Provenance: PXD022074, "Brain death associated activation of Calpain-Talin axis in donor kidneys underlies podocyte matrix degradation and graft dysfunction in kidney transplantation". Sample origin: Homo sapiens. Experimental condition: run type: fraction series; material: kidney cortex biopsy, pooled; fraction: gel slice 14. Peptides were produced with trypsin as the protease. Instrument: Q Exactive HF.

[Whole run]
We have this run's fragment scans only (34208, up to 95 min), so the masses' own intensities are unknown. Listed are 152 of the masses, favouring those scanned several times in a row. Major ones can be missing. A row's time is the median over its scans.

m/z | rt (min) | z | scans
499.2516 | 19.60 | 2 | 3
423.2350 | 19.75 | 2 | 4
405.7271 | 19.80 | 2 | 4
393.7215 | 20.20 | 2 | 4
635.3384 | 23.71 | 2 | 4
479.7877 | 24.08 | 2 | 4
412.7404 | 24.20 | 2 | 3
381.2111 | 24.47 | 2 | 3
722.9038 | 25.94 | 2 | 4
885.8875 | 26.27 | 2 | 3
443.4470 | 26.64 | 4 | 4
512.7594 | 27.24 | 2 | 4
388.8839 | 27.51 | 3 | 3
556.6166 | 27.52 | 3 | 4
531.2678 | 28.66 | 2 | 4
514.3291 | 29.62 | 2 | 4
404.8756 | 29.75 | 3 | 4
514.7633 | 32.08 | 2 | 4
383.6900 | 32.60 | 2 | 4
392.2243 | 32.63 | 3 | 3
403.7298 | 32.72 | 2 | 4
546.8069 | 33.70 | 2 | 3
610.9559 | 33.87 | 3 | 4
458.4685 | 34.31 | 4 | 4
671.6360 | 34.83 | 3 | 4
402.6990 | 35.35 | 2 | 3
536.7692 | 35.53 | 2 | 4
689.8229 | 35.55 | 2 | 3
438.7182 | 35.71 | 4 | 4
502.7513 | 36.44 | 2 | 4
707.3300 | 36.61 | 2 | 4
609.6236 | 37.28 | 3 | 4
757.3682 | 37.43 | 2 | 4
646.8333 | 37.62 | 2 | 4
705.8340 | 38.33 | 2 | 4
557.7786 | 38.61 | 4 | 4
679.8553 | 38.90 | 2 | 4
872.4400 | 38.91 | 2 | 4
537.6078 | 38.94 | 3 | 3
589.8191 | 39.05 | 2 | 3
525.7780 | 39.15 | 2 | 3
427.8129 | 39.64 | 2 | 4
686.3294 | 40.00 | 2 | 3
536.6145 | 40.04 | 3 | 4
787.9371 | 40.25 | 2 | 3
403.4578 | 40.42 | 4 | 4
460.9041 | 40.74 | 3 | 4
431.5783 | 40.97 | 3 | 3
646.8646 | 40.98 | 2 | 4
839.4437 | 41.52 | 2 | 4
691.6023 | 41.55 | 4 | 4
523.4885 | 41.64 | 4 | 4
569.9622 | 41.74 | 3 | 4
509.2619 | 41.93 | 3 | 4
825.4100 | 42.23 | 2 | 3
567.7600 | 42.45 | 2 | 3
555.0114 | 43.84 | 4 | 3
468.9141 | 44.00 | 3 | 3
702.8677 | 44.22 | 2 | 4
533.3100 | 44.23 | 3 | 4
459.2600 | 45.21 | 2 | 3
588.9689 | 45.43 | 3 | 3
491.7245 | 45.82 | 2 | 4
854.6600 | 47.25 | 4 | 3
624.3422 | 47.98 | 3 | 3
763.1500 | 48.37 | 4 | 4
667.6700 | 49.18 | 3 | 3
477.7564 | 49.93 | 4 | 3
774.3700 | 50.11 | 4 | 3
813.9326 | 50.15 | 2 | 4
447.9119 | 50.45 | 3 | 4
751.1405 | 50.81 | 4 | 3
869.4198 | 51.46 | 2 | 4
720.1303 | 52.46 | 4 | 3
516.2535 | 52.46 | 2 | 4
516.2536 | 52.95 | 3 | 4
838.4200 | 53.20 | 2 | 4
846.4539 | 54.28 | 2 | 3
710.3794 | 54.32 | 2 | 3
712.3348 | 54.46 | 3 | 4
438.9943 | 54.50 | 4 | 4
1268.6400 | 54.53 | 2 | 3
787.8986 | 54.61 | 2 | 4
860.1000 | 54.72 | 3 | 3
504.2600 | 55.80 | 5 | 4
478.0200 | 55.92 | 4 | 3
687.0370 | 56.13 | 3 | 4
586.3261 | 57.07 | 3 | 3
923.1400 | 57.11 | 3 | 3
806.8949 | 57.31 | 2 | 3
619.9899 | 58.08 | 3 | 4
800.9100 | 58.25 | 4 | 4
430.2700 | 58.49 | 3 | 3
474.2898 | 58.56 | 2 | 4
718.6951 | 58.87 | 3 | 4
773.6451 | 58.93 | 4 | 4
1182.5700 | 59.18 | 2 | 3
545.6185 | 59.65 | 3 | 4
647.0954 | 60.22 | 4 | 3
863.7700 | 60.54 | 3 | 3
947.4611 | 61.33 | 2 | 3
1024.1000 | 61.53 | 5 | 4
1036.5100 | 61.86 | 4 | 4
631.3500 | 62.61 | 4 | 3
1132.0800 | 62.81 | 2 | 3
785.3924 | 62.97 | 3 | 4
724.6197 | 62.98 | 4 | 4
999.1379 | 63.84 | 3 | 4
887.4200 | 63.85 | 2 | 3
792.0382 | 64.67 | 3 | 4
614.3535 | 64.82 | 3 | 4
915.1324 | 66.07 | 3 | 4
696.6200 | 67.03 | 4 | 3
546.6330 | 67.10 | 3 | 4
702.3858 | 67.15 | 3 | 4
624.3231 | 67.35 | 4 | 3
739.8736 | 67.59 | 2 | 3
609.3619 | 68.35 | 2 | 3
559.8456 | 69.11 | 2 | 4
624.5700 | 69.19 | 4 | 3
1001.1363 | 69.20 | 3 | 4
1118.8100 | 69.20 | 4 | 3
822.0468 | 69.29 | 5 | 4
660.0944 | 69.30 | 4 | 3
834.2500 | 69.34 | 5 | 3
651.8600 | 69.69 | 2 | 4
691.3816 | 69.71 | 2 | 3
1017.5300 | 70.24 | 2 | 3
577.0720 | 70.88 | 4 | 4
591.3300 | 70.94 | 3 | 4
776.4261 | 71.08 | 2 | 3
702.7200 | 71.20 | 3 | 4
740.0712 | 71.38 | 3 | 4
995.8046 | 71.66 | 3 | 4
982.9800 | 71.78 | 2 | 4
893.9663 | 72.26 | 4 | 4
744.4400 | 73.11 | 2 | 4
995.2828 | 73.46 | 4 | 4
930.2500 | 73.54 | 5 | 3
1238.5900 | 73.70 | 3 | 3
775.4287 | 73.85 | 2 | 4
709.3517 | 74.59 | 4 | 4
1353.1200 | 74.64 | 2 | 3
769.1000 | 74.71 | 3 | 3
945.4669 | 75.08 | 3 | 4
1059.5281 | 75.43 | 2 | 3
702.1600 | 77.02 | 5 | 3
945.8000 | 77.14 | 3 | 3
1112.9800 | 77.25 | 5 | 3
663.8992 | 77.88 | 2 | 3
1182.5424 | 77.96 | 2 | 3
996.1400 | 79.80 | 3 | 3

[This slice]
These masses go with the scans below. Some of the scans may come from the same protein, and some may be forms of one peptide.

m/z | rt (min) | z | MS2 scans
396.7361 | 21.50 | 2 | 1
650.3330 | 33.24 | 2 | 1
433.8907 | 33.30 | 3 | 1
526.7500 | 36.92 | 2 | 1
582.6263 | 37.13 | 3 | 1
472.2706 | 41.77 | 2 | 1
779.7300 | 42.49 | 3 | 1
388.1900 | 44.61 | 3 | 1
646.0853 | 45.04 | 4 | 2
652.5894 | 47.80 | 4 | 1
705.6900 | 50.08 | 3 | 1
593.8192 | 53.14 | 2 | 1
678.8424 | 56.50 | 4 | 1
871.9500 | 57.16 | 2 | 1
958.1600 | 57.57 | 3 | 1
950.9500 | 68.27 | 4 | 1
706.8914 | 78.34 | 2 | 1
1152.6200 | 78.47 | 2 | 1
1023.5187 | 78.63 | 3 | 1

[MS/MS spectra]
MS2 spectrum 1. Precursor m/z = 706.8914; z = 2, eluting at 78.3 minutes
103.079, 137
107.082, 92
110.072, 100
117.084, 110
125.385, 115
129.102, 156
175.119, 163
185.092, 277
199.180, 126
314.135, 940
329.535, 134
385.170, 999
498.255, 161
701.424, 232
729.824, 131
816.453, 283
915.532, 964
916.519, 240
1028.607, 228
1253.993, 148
Shortlist:
1) [+26.0157]-TGEAIVDAALSALR (probable, 90%)
From: Protein disulfide-isomerase A6 (PDIA6, Q15084)
What each peak is:
103.079, 137 <?>
107.082, 92 <?>
110.072, 100 <?>
117.084, 110 <?>
125.385, 115 <?>
129.102, 156 <?>
175.119, 163 <y1+>
185.092, 277 <b2+>
199.180, 126 <?>
314.135, 940 <b3+>
329.535, 134 <?>
385.170, 999 <b4+>
498.255, 161 <b5+>
701.424, 232 <y7+>
729.824, 131 <?>
816.453, 283 <y8+>
915.532, 964 <y9+>
916.519, 240 <?>
1028.607, 228 <y10+>
1253.993, 148 <?>

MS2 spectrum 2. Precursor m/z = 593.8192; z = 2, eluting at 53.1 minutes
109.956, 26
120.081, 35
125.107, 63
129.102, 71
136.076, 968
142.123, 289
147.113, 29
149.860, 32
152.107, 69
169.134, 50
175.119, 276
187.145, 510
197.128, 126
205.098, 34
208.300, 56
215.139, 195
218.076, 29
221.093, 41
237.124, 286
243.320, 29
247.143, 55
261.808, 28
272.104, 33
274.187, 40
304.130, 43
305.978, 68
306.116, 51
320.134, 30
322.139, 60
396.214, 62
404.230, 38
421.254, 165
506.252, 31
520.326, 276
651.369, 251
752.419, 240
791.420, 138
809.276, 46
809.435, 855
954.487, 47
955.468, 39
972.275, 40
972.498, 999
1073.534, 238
Shortlist:
1) LTYGTMVFVR (confident, 99%)
From: Peroxisomal acyl-coenzyme A oxidase 1 (ACOX1, Q15067)
What each peak is:
109.956, 26 <?>
120.081, 35 <immonium F>
125.107, 63 <?>
129.102, 71 <?>
136.076, 968 <immonium Y>
142.123, 289 <?>
147.113, 29 <?>
149.860, 32 <?>
152.107, 69 <?>
169.134, 50 <?>
175.119, 276 <y1+>
187.145, 510 <a2+>
197.128, 126 <b2-H2O+>
205.098, 34 <?>
208.300, 56 <?>
215.139, 195 <b2+>
218.076, 29 <?>
221.093, 41 <internal YG>
237.124, 286 <?>
243.320, 29 <?>
247.143, 55 <internal VF>
261.808, 28 <?>
272.104, 33 <?>
274.187, 40 <y2+>
304.130, 43 <internal TYG-H2O>
305.978, 68 <?>
306.116, 51 <?>
320.134, 30 <?>
322.139, 60 <internal TYG>
396.214, 62 <y7-H2O++>
404.230, 38 <y3-NH3+>
421.254, 165 <y3+>
506.252, 31 <?>
520.326, 276 <y4+>
651.369, 251 <y5+>
752.419, 240 <y6+>
791.420, 138 <y7-H2O+>
809.276, 46 <?>
809.435, 855 <y7+>
954.487, 47 <y8-H2O+>
955.468, 39 <y8-NH3+>
972.275, 40 <?>
972.498, 999 <y8+>
1073.534, 238 <y9+>

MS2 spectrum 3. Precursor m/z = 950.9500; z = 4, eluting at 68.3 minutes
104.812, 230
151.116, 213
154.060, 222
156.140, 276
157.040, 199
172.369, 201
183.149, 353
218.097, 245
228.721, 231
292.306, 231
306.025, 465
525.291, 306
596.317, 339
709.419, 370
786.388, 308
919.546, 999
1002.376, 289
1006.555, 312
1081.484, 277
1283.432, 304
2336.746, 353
Shortlist:
1) GDVDMSEVEHFMPILMEKEEEGM[+15.9949]LSPILAHGGVR picked at isotope +2 (unlikely, 20%)
2) GDVDMSEVEHFMPILM[+15.9949]EKEEEGMLSPILAHGGVR picked at isotope +2 (unlikely, 15%)
3) GDVDM[+15.9949]SEVEHFMPILMEKEEEGMLSPILAHGGVR picked at isotope +2 (unlikely, 15%)
4) GDVDMSEVEHFM[+15.9949]PILMEKEEEGMLSPILAHGGVR picked at isotope +2 (unlikely, 10%)
5) another sequence or form (possible, 40%)
From: AP-1 complex subunit mu-1 (AP1M1, Q9BXS5), if the peptide is right
What each peak is for the first candidate:
104.812, 230 <?>
151.116, 213 <?>
154.060, 222 <?>
156.140, 276 <?>
157.040, 199 <?>
172.369, 201 <?>
183.149, 353 <?>
218.097, 245 <?>
228.721, 231 <?>
292.306, 231 <?>
306.025, 465 <?>
525.291, 306 <y5+>
596.317, 339 <y6+>
709.419, 370 <y7+>
786.388, 308 <?>
919.546, 999 <y9+>
1002.376, 289 <?>
1006.555, 312 <?>
1081.484, 277 <?>
1283.432, 304 <?>
2336.746, 353 <?>

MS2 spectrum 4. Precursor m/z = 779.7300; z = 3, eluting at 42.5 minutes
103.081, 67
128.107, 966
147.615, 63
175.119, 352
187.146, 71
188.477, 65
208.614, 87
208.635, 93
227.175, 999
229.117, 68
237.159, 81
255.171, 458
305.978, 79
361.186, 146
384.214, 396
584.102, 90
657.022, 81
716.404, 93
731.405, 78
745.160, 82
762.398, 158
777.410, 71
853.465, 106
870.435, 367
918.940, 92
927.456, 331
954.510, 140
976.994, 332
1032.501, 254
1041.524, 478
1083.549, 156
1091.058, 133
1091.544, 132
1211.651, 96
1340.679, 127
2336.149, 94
Shortlist: not identified

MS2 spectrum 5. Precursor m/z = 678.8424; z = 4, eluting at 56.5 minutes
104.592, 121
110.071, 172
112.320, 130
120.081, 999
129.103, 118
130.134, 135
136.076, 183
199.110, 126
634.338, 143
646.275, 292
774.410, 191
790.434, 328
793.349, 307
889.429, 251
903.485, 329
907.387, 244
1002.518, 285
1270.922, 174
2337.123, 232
Shortlist:
1) ERDSASFNPELLTHILDGSPEKTR (probable, 90%)
From: Peroxisomal acyl-coenzyme A oxidase 1 (ACOX1, Q15067)
What each peak is:
104.592, 121 <?>
110.071, 172 <immonium H>
112.320, 130 <?>
120.081, 999 <immonium F>
129.103, 118 <?>
130.134, 135 <?>
136.076, 183 <?>
199.110, 126 <?>
634.338, 143 <?>
646.275, 292 <b6+>
774.410, 191 <y7+>
790.434, 328 <y14++>
793.349, 307 <b7+>
889.429, 251 <y8+>
903.485, 329 <y16++>
907.387, 244 <b8+>
1002.518, 285 <y9+>
1270.922, 174 <?>
2337.123, 232 <?>

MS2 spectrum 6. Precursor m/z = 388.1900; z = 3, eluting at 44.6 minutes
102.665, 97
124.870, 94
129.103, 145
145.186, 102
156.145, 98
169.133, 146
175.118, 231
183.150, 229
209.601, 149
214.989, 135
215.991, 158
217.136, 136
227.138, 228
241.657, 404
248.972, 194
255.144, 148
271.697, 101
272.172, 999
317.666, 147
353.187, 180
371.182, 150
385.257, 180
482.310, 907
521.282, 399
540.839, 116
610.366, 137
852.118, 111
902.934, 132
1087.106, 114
Shortlist:
1) ESSAM[+15.9949]ASPLPR picked at isotope +1 (likely, 80%)
2) another sequence or form (unlikely, 20%)
From: 182 kDa tankyrase-1-binding protein (TNKS1BP1, Q9C0C2), if the peptide is right
What each peak is:
102.665, 97 <?>
124.870, 94 <?>
129.103, 145 <?>
145.186, 102 <?>
156.145, 98 <?>
169.133, 146 <?>
175.118, 231 <y1+>
183.150, 229 <?>
209.601, 149 <?>
214.989, 135 <?>
215.991, 158 <?>
217.136, 136 <?>
227.138, 228 <?>
241.657, 404 <y4++>
248.972, 194 <?>
255.144, 148 <y2-NH3+>
271.697, 101 <?>
272.172, 999 <y2+>
317.666, 147 <?>
353.187, 180 <?>
371.182, 150 <?>
385.257, 180 <y3+>
482.310, 907 <y4+>
521.282, 399 <?>
540.839, 116 <?>
610.366, 137 <?>
852.118, 111 <?>
902.934, 132 <?>
1087.106, 114 <?>

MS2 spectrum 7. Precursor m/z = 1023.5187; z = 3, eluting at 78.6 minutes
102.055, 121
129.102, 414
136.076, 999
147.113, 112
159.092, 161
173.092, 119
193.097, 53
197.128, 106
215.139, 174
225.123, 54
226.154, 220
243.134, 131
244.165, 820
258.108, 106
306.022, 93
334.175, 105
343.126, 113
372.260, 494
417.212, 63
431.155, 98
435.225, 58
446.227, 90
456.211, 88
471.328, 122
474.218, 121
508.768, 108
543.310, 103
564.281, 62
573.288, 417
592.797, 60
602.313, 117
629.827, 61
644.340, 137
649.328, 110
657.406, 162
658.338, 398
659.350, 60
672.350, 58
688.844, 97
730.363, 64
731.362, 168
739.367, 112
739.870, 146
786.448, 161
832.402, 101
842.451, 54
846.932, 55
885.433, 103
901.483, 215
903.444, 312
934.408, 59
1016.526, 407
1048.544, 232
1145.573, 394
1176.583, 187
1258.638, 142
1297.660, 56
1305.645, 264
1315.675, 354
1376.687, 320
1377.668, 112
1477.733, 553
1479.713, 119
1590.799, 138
Shortlist: no peptide assigned

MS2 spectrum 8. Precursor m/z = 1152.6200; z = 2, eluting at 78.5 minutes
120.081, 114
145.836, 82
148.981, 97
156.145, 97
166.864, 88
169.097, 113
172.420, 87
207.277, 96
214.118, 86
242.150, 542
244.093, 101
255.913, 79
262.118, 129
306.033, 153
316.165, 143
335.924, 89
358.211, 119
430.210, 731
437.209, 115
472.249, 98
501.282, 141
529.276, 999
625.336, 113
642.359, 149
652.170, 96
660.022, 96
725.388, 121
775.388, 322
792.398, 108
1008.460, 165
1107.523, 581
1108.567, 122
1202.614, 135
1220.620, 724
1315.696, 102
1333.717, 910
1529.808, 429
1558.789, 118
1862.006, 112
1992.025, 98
Shortlist:
1) AVDRGYVQVLLTIYVDWHR picked at isotope +1 (possible, 55%)
2) ERMGLLADLPVPPSEGGRPRR picked at isotope +1 (unlikely, 5%)
3) another sequence or form (possible, 40%)
From: Cytosolic carboxypeptidase 1 (AGTPBP1, Q9UPW5), if the peptide is right
What each peak is for the first candidate:
120.081, 114 <?>
145.836, 82 <?>
148.981, 97 <?>
156.145, 97 <?>
166.864, 88 <?>
169.097, 113 <?>
172.420, 87 <?>
207.277, 96 <?>
214.118, 86 <?>
242.150, 542 <?>
244.093, 101 <?>
255.913, 79 <?>
262.118, 129 <?>
306.033, 153 <?>
316.165, 143 <?>
335.924, 89 <?>
358.211, 119 <?>
430.210, 731 <?>
437.209, 115 <?>
472.249, 98 <?>
501.282, 141 <?>
529.276, 999 <?>
625.336, 113 <?>
642.359, 149 <?>
652.170, 96 <?>
660.022, 96 <?>
725.388, 121 <?>
775.388, 322 <?>
792.398, 108 <?>
1008.460, 165 <?>
1107.523, 581 <?>
1108.567, 122 <?>
1202.614, 135 <y9+>
1220.620, 724 <?>
1315.696, 102 <y10+>
1333.717, 910 <?>
1529.808, 429 <?>
1558.789, 118 <?>
1862.006, 112 <y15+>
1992.025, 98 <b17+>

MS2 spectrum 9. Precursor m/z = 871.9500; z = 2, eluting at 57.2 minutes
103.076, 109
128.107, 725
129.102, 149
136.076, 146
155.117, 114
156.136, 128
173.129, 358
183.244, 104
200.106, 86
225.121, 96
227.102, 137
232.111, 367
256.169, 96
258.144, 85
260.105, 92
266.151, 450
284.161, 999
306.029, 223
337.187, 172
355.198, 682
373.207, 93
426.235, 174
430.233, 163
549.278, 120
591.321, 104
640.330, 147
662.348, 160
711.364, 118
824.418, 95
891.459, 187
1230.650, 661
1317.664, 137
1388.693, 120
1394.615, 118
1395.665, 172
Shortlist:
1) [+42.0106]-LQAASPELTQAAIMEK (possible, 40%)
2) another sequence or form (possible, 60%)
From: Aromatic-L-amino-acid decarboxylase (DDC, P20711), if the peptide is right
What each peak is:
103.076, 109 <?>
128.107, 725 <a1+>
129.102, 149 <y1-H2O+>
136.076, 146 <?>
155.117, 114 <?>
156.136, 128 <?>
173.129, 358 <?>
183.244, 104 <?>
200.106, 86 <?>
225.121, 96 <?>
227.102, 137 <internal PE>
232.111, 367 <?>
256.169, 96 <a2+>
258.144, 85 <y2-H2O+>
260.105, 92 <?>
266.151, 450 <b2-H2O+>
284.161, 999 <b2+>
306.029, 223 <?>
337.187, 172 <b3-H2O+>
355.198, 682 <b3+>
373.207, 93 <?>
426.235, 174 <b4+>
430.233, 163 <?>
549.278, 120 <?>
591.321, 104 <y5+>
640.330, 147 <internal PELTQA>
662.348, 160 <y6+>
711.364, 118 <?>
824.418, 95 <?>
891.459, 187 <y8+>
1230.650, 661 <y11+>
1317.664, 137 <y12+>
1388.693, 120 <y13+>
1394.615, 118 <?>
1395.665, 172 <?>

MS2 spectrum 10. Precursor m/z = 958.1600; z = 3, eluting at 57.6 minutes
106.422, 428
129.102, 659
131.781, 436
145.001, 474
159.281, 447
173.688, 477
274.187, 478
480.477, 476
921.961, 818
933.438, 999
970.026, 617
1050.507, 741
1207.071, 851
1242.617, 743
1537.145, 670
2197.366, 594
Shortlist:
1) LAYGAGREDVRPEEIADQELAEALQK picked at isotope +1 (possible, 60%)
2) another sequence or form (possible, 40%)
From: Protein DDI1 homolog 2 (DDI2, Q5TDH0), if the peptide is right
What each peak is:
106.422, 428 <?>
129.102, 659 <y1-H2O+>
131.781, 436 <?>
145.001, 474 <?>
159.281, 447 <?>
173.688, 477 <?>
274.187, 478 <?>
480.477, 476 <?>
921.961, 818 <b17++>
933.438, 999 <b9+>
970.026, 617 <y17++>
1050.507, 741 <b19++>
1207.071, 851 <b22++>
1242.617, 743 <b23++>
1537.145, 670 <?>
2197.366, 594 <?>

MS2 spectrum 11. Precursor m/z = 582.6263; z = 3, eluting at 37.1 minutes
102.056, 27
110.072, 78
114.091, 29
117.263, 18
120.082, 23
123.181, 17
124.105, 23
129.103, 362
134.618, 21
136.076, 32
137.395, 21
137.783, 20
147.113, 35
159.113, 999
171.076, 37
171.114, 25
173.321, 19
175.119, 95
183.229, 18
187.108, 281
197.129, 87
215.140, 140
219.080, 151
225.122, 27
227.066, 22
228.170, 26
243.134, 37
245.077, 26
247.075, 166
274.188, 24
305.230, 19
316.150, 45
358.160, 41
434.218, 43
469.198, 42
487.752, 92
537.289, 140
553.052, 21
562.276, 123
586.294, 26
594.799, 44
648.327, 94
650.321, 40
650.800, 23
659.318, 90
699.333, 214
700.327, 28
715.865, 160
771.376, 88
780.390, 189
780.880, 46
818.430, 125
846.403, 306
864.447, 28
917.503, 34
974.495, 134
Shortlist:
1) SVELEDVKFHQC[+57.0215]VR (confident, 99%)
From: AP-1 complex subunit mu-1 (AP1M1, Q9BXS5) (or a close relative)
What each peak is:
102.056, 27 <immonium E>
110.072, 78 <immonium H>
114.091, 29 <?>
117.263, 18 <?>
120.082, 23 <immonium F>
123.181, 17 <?>
124.105, 23 <?>
129.103, 362 <?>
134.618, 21 <?>
136.076, 32 <?>
137.395, 21 <?>
137.783, 20 <?>
147.113, 35 <?>
159.113, 999 <a2+>
171.076, 37 <?>
171.114, 25 <?>
173.321, 19 <?>
175.119, 95 <y1+>
183.229, 18 <?>
187.108, 281 <b2+>
197.129, 87 <?>
215.140, 140 <internal EL-CO>
219.080, 151 <?>
225.122, 27 <internal EL-H2O>
227.066, 22 <internal ED-H2O>
228.170, 26 <internal VK>
243.134, 37 <internal EL>
245.077, 26 <internal ED>
247.075, 166 <?>
274.188, 24 <y2+>
305.230, 19 <?>
316.150, 45 <b3+>
358.160, 41 <internal LED>
434.218, 43 <y3+>
469.198, 42 <?>
487.752, 92 <y7++>
537.289, 140 <y8++>
553.052, 21 <?>
562.276, 123 <y4+>
586.294, 26 <y9-NH3++>
594.799, 44 <y9++>
648.327, 94 <b11-NH3++>
650.321, 40 <y10-H2O++>
650.800, 23 <y10-NH3++>
659.318, 90 <y10++>
699.333, 214 <y5+>
700.327, 28 <?>
715.865, 160 <y11++>
771.376, 88 <y12-H2O++>
780.390, 189 <y12++>
780.880, 46 <?>
818.430, 125 <?>
846.403, 306 <y6+>
864.447, 28 <?>
917.503, 34 <?>
974.495, 134 <y7+>

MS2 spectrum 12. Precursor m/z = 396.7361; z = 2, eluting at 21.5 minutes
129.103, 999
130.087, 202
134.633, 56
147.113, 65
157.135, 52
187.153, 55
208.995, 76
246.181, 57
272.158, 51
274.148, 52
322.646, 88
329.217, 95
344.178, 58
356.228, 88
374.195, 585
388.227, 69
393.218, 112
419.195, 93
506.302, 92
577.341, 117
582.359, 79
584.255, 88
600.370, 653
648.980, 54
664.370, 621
Shortlist:
1) KSAIM[+15.9949]VK (confident, 99%)
From: Peroxisomal acyl-coenzyme A oxidase 1 (ACOX1, Q15067)
What each peak is:
129.103, 999 <y1-H2O+>
130.087, 202 <y1-NH3+>
134.633, 56 <?>
147.113, 65 <y1+>
157.135, 52 <?>
187.153, 55 <?>
208.995, 76 <?>
246.181, 57 <y2+>
272.158, 51 <internal SAI>
274.148, 52 <b5++>
322.646, 88 <?>
329.217, 95 <y3-CH4SO+>
344.178, 58 <?>
356.228, 88 <?>
374.195, 585 <?>
388.227, 69 <precursor-NH3++>
393.218, 112 <y3+>
419.195, 93 <internal SAIM[+15.9949]>
506.302, 92 <y4+>
577.341, 117 <y5+>
582.359, 79 <b6-CH4SO+>
584.255, 88 <?>
600.370, 653 <y6-CH4SO+>
648.980, 54 <?>
664.370, 621 <y6+>

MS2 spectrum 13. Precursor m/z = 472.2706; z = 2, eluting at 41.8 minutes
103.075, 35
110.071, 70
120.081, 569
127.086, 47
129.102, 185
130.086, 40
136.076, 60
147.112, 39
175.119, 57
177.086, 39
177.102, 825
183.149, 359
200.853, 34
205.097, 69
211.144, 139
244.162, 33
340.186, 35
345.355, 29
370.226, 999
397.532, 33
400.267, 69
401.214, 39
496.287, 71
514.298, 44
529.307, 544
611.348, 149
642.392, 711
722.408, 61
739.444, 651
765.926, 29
Shortlist:
1) FGKPELPR (possible, 55%)
2) another sequence or form (possible, 45%)
From: Cyclin-G-associated kinase (GAK, O14976), if the peptide is right
What each peak is:
103.075, 35 <?>
110.071, 70 <?>
120.081, 569 <immonium F>
127.086, 47 <?>
129.102, 185 <?>
130.086, 40 <?>
136.076, 60 <?>
147.112, 39 <?>
175.119, 57 <y1+>
177.086, 39 <?>
177.102, 825 <a2+>
183.149, 359 <internal LP-CO>
200.853, 34 <?>
205.097, 69 <b2+>
211.144, 139 <internal LP>
244.162, 33 <?>
340.186, 35 <internal PEL>
345.355, 29 <?>
370.226, 999 <y6++>
397.532, 33 <?>
400.267, 69 <?>
401.214, 39 <?>
496.287, 71 <y4-H2O+>
514.298, 44 <y4+>
529.307, 544 <?>
611.348, 149 <y5+>
642.392, 711 <?>
722.408, 61 <?>
739.444, 651 <y6+>
765.926, 29 <?>

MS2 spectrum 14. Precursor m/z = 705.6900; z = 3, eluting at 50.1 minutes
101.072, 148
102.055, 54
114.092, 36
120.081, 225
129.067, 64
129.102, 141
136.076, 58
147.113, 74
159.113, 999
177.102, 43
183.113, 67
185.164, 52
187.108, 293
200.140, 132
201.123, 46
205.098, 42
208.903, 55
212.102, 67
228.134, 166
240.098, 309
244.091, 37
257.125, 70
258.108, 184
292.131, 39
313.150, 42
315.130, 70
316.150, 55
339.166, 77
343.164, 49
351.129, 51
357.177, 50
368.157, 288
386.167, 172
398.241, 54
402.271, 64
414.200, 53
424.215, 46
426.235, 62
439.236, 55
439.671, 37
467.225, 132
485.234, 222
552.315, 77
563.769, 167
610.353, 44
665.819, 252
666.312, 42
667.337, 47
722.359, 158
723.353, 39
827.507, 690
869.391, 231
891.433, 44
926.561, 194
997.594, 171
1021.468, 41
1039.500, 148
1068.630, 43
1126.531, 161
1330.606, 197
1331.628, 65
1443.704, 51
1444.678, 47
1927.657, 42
Shortlist: no peptide assigned

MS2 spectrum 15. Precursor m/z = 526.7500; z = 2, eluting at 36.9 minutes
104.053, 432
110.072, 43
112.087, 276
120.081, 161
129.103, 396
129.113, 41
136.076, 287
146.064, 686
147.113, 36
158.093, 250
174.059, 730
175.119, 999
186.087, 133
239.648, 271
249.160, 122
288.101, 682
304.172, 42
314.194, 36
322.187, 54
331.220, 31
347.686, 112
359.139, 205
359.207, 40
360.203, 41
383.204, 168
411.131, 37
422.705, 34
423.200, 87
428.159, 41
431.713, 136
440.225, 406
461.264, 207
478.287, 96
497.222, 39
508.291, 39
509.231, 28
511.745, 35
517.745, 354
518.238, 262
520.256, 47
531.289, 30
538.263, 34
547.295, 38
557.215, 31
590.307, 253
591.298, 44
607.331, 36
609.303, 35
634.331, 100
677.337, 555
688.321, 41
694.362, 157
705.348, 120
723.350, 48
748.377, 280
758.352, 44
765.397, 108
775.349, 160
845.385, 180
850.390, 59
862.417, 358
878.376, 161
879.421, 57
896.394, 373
Shortlist:
1) [+42.0106]-MNASEFRR (confident, 99%)
From: Aromatic-L-amino-acid decarboxylase (DDC, P20711)
What each peak is:
104.053, 432 <immonium M>
110.072, 43 <?>
112.087, 276 <immonium R-NH3>
120.081, 161 <immonium F>
129.103, 396 <?>
129.113, 41 <immonium R>
136.076, 287 <?>
146.064, 686 <a1+>
147.113, 36 <?>
158.093, 250 <y1-NH3+>
174.059, 730 <b1+>
175.119, 999 <y1+>
186.087, 133 <internal NA>
239.648, 271 <?>
249.160, 122 <?>
288.101, 682 <b2+>
304.172, 42 <y4++>
314.194, 36 <y2-NH3+>
322.187, 54 <?>
331.220, 31 <y2+>
347.686, 112 <y5++>
359.139, 205 <b3+>
359.207, 40 <?>
360.203, 41 <?>
383.204, 168 <y6++>
411.131, 37 <?>
422.705, 34 <?>
423.200, 87 <?>
428.159, 41 <b4-H2O+>
431.713, 136 <y7-NH3++>
440.225, 406 <y7++>
461.264, 207 <y3-NH3+>
478.287, 96 <y3+>
497.222, 39 <?>
508.291, 39 <?>
509.231, 28 <?>
511.745, 35 <?>
517.745, 354 <precursor-H2O++>
518.238, 262 <precursor-NH3++>
520.256, 47 <internal SEFR>
531.289, 30 <?>
538.263, 34 <?>
547.295, 38 <?>
557.215, 31 <?>
590.307, 253 <y4-NH3+>
591.298, 44 <?>
607.331, 36 <y4+>
609.303, 35 <?>
634.331, 100 <?>
677.337, 555 <y5-NH3+>
688.321, 41 <?>
694.362, 157 <y5+>
705.348, 120 <?>
723.350, 48 <?>
748.377, 280 <y6-NH3+>
758.352, 44 <?>
765.397, 108 <y6+>
775.349, 160 <?>
845.385, 180 <?>
850.390, 59 <a7+>
862.417, 358 <y7-NH3+>
878.376, 161 <b7+>
879.421, 57 <?>
896.394, 373 <?>

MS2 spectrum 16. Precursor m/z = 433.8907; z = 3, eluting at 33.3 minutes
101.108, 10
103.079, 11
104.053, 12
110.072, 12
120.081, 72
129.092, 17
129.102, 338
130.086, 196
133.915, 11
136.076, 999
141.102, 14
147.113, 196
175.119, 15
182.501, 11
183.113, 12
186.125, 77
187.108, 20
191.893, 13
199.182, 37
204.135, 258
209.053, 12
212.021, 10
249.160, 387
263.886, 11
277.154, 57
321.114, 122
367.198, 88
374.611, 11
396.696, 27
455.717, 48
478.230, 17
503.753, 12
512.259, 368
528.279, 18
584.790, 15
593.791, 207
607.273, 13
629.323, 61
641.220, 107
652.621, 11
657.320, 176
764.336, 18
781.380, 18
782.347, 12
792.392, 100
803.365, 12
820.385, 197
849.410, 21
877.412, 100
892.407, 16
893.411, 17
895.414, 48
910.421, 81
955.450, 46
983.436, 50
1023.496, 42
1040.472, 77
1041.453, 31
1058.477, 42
Shortlist:
1) LYLEREEYGK (confident, 99%)
From: COP9 signalosome complex subunit 2 (COPS2, P61201)
What each peak is:
101.108, 10 <immonium K>
103.079, 11 <?>
104.053, 12 <?>
110.072, 12 <?>
120.081, 72 <?>
129.092, 17 <?>
129.102, 338 <y1-H2O+>
130.086, 196 <y1-NH3+>
133.915, 11 <?>
136.076, 999 <immonium Y>
141.102, 14 <?>
147.113, 196 <y1+>
175.119, 15 <?>
182.501, 11 <?>
183.113, 12 <?>
186.125, 77 <y2-H2O+>
187.108, 20 <y2-NH3+>
191.893, 13 <?>
199.182, 37 <?>
204.135, 258 <y2+>
209.053, 12 <?>
212.021, 10 <?>
249.160, 387 <a2+>
263.886, 11 <?>
277.154, 57 <b2+>
321.114, 122 <?>
367.198, 88 <y3+>
374.611, 11 <?>
396.696, 27 <?>
455.717, 48 <y7++>
478.230, 17 <y4-H2O+>
503.753, 12 <?>
512.259, 368 <y8++>
528.279, 18 <internal LERE>
584.790, 15 <y9-H2O++>
593.791, 207 <y9++>
607.273, 13 <y5-H2O+>
629.323, 61 <?>
641.220, 107 <?>
652.621, 11 <?>
657.320, 176 <?>
764.336, 18 <?>
781.380, 18 <y6+>
782.347, 12 <?>
792.392, 100 <?>
803.365, 12 <?>
820.385, 197 <?>
849.410, 21 <?>
877.412, 100 <?>
892.407, 16 <y7-H2O+>
893.411, 17 <y7-H2O+ M+1>
895.414, 48 <?>
910.421, 81 <y7+>
955.450, 46 <?>
983.436, 50 <?>
1023.496, 42 <?>
1040.472, 77 <?>
1041.453, 31 <?>
1058.477, 42 <?>

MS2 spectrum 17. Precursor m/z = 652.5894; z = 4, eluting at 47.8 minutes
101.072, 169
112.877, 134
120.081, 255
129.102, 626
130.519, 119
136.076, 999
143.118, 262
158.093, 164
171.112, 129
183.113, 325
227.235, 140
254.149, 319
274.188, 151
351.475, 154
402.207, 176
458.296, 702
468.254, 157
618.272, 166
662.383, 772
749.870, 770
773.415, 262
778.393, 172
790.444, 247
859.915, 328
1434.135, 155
Shortlist:
1) [+26.0157]-VGAVDADKHHSLGGQYGVQGFPTIK (unlikely, 35%)
2) another sequence or form (likely, 65%)
From: Protein disulfide-isomerase A6 (PDIA6, Q15084), if the peptide is right
What each peak is:
101.072, 169 <immonium Q>
112.877, 134 <?>
120.081, 255 <immonium F>
129.102, 626 <y1-H2O+>
130.519, 119 <?>
136.076, 999 <immonium Y>
143.118, 262 <internal AV-CO>
158.093, 164 <?>
171.112, 129 <internal AV>
183.113, 325 <b2+>
227.235, 140 <?>
254.149, 319 <b3+>
274.188, 151 <?>
351.475, 154 <?>
402.207, 176 <?>
458.296, 702 <y4+>
468.254, 157 <?>
618.272, 166 <?>
662.383, 772 <y6+>
749.870, 770 <b15++>
773.415, 262 <y7-NH3+>
778.393, 172 <?>
790.444, 247 <y7+>
859.915, 328 <b17++>
1434.135, 155 <?>

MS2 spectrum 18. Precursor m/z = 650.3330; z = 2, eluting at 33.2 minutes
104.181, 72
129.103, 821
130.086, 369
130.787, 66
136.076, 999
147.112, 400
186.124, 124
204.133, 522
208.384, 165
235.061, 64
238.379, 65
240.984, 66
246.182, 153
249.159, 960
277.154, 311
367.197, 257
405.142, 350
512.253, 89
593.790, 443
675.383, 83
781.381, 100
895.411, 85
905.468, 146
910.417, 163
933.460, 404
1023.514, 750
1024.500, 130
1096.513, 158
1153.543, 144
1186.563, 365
The same neutral mass as scan 16, at another charge and at about the same time. Shared peaks include scan 16's b2+, y1+, y2+, y3+, y6+, y7+, y8++ and y9++.
Shortlist:
1) LYLEREEYGK (confident, 99%)
From: COP9 signalosome complex subunit 2 (COPS2, P61201)
What each peak is:
104.181, 72 <?>
129.103, 821 <y1-H2O+>
130.086, 369 <y1-NH3+>
130.787, 66 <?>
136.076, 999 <immonium Y>
147.112, 400 <y1+>
186.124, 124 <y2-H2O+>
204.133, 522 <y2+>
208.384, 165 <?>
235.061, 64 <?>
238.379, 65 <?>
240.984, 66 <?>
246.182, 153 <?>
249.159, 960 <a2+>
277.154, 311 <b2+>
367.197, 257 <y3+>
405.142, 350 <?>
512.253, 89 <y8++>
593.790, 443 <y9++>
675.383, 83 <b5+>
781.381, 100 <y6+>
895.411, 85 <?>
905.468, 146 <a7+>
910.417, 163 <y7+>
933.460, 404 <b7+>
1023.514, 750 <y8+>
1024.500, 130 <?>
1096.513, 158 <b8+>
1153.543, 144 <b9+>
1186.563, 365 <y9+>

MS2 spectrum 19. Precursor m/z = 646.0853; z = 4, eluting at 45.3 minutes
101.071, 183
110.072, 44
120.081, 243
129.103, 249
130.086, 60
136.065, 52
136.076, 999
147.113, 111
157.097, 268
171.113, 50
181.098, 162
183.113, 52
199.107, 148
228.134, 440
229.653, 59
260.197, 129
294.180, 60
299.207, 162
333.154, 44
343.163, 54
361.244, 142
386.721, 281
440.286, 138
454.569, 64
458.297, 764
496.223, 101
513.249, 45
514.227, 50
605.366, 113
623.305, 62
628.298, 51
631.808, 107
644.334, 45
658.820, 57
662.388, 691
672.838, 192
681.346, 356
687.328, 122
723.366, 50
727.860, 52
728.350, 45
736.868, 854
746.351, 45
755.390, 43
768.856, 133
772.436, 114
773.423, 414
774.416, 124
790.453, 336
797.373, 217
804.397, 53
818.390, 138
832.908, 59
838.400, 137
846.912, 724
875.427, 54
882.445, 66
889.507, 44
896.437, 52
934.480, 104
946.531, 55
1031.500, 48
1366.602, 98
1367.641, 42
Shortlist:
1) VGAVDADKHHSLGGQYGVQGFPTIK (confident, 99%)
From: Protein disulfide-isomerase A6 (PDIA6, Q15084)
What each peak is:
101.071, 183 <immonium Q>
110.072, 44 <immonium H>
120.081, 243 <immonium F>
129.103, 249 <a2+>
130.086, 60 <y1-NH3+>
136.065, 52 <?>
136.076, 999 <immonium Y>
147.113, 111 <y1+>
157.097, 268 <b2+>
171.113, 50 <internal AV>
181.098, 162 <internal PT-H2O>
183.113, 52 <?>
199.107, 148 <internal PT>
228.134, 440 <b3+>
229.653, 59 <y4++>
260.197, 129 <y2+>
294.180, 60 <y5-H2O++>
299.207, 162 <?>
333.154, 44 <internal QGF>
343.163, 54 <internal GAVD>
361.244, 142 <y3+>
386.721, 281 <y7-H2O++>
440.286, 138 <y4-H2O+>
454.569, 64 <?>
458.297, 764 <y4+>
496.223, 101 <?>
513.249, 45 <?>
514.227, 50 <?>
605.366, 113 <y5+>
623.305, 62 <?>
628.298, 51 <b7+>
631.808, 107 <?>
644.334, 45 <b13++>
658.820, 57 <?>
662.388, 691 <y6+>
672.838, 192 <b14++>
681.346, 356 <?>
687.328, 122 <?>
723.366, 50 <?>
727.860, 52 <b15-H2O++>
728.350, 45 <b15-NH3++>
736.868, 854 <b15++>
746.351, 45 <?>
755.390, 43 <?>
768.856, 133 <?>
772.436, 114 <y7-H2O+>
773.423, 414 <y7-NH3+>
774.416, 124 <?>
790.453, 336 <y7+>
797.373, 217 <?>
804.397, 53 <?>
818.390, 138 <b16++>
832.908, 59 <?>
838.400, 137 <b17-NH3++>
846.912, 724 <b17++>
875.427, 54 <b9-H2O+>
882.445, 66 <?>
889.507, 44 <y8+>
896.437, 52 <b18++>
934.480, 104 <?>
946.531, 55 <y9+>
1031.500, 48 <?>
1366.602, 98 <?>
1367.641, 42 <?>

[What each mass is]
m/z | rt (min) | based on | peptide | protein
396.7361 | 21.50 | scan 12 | KSAIM[+15.9949]VK | ACOX1
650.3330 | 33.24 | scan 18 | LYLEREEYGK | COPS2
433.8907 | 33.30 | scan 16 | LYLEREEYGK | COPS2
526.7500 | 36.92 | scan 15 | [+42.0106]-MNASEFRR | DDC
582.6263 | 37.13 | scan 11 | SVELEDVKFHQC[+57.0215]VR | AP1M1 (or a close relative)
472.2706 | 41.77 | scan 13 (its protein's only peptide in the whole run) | FGKPELPR (uncertain) | GAK, if the peptide is right (rests on one peptide)
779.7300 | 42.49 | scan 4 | no label | -
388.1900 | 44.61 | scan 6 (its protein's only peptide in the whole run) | ESSAM[+15.9949]ASPLPR picked at isotope +1 (uncertain) | TNKS1BP1, if the peptide is right (rests on one peptide)
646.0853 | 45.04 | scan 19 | VGAVDADKHHSLGGQYGVQGFPTIK | PDIA6
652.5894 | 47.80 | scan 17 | [+26.0157]-VGAVDADKHHSLGGQYGVQGFPTIK (only a guess) | PDIA6, if the peptide is right
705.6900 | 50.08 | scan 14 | no label | -
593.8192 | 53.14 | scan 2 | LTYGTMVFVR | ACOX1
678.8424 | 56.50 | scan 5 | ERDSASFNPELLTHILDGSPEKTR | ACOX1
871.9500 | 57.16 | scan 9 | [+42.0106]-LQAASPELTQAAIMEK (only a guess) | DDC, if the peptide is right
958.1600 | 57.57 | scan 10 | LAYGAGREDVRPEEIADQELAEALQK picked at isotope +1 (uncertain) | DDI2, if the peptide is right
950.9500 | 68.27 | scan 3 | GDVDMSEVEHFMPILMEKEEEGM[+15.9949]LSPILAHGGVR picked at isotope +2 (only a guess) | AP1M1, if the peptide is right
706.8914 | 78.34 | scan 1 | [+26.0157]-TGEAIVDAALSALR | PDIA6
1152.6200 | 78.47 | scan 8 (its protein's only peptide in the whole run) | AVDRGYVQVLLTIYVDWHR picked at isotope +1 (uncertain) | AGTPBP1, if the peptide is right (rests on one peptide)
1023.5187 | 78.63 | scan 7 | no label | -

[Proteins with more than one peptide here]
- Scans 1 and 19: 2 peptides of Protein disulfide-isomerase A6 (PDIA6, Q15084). These scans cover residues 78-102 and 119-132 of its 440 residues. Scan 17 may belong here too.
- Scans 2, 5 and 12: 3 peptides of Peroxisomal acyl-coenzyme A oxidase 1 (ACOX1, Q15067). These scans cover residues 8-31, 66-72 and 273-282 of its 660 residues.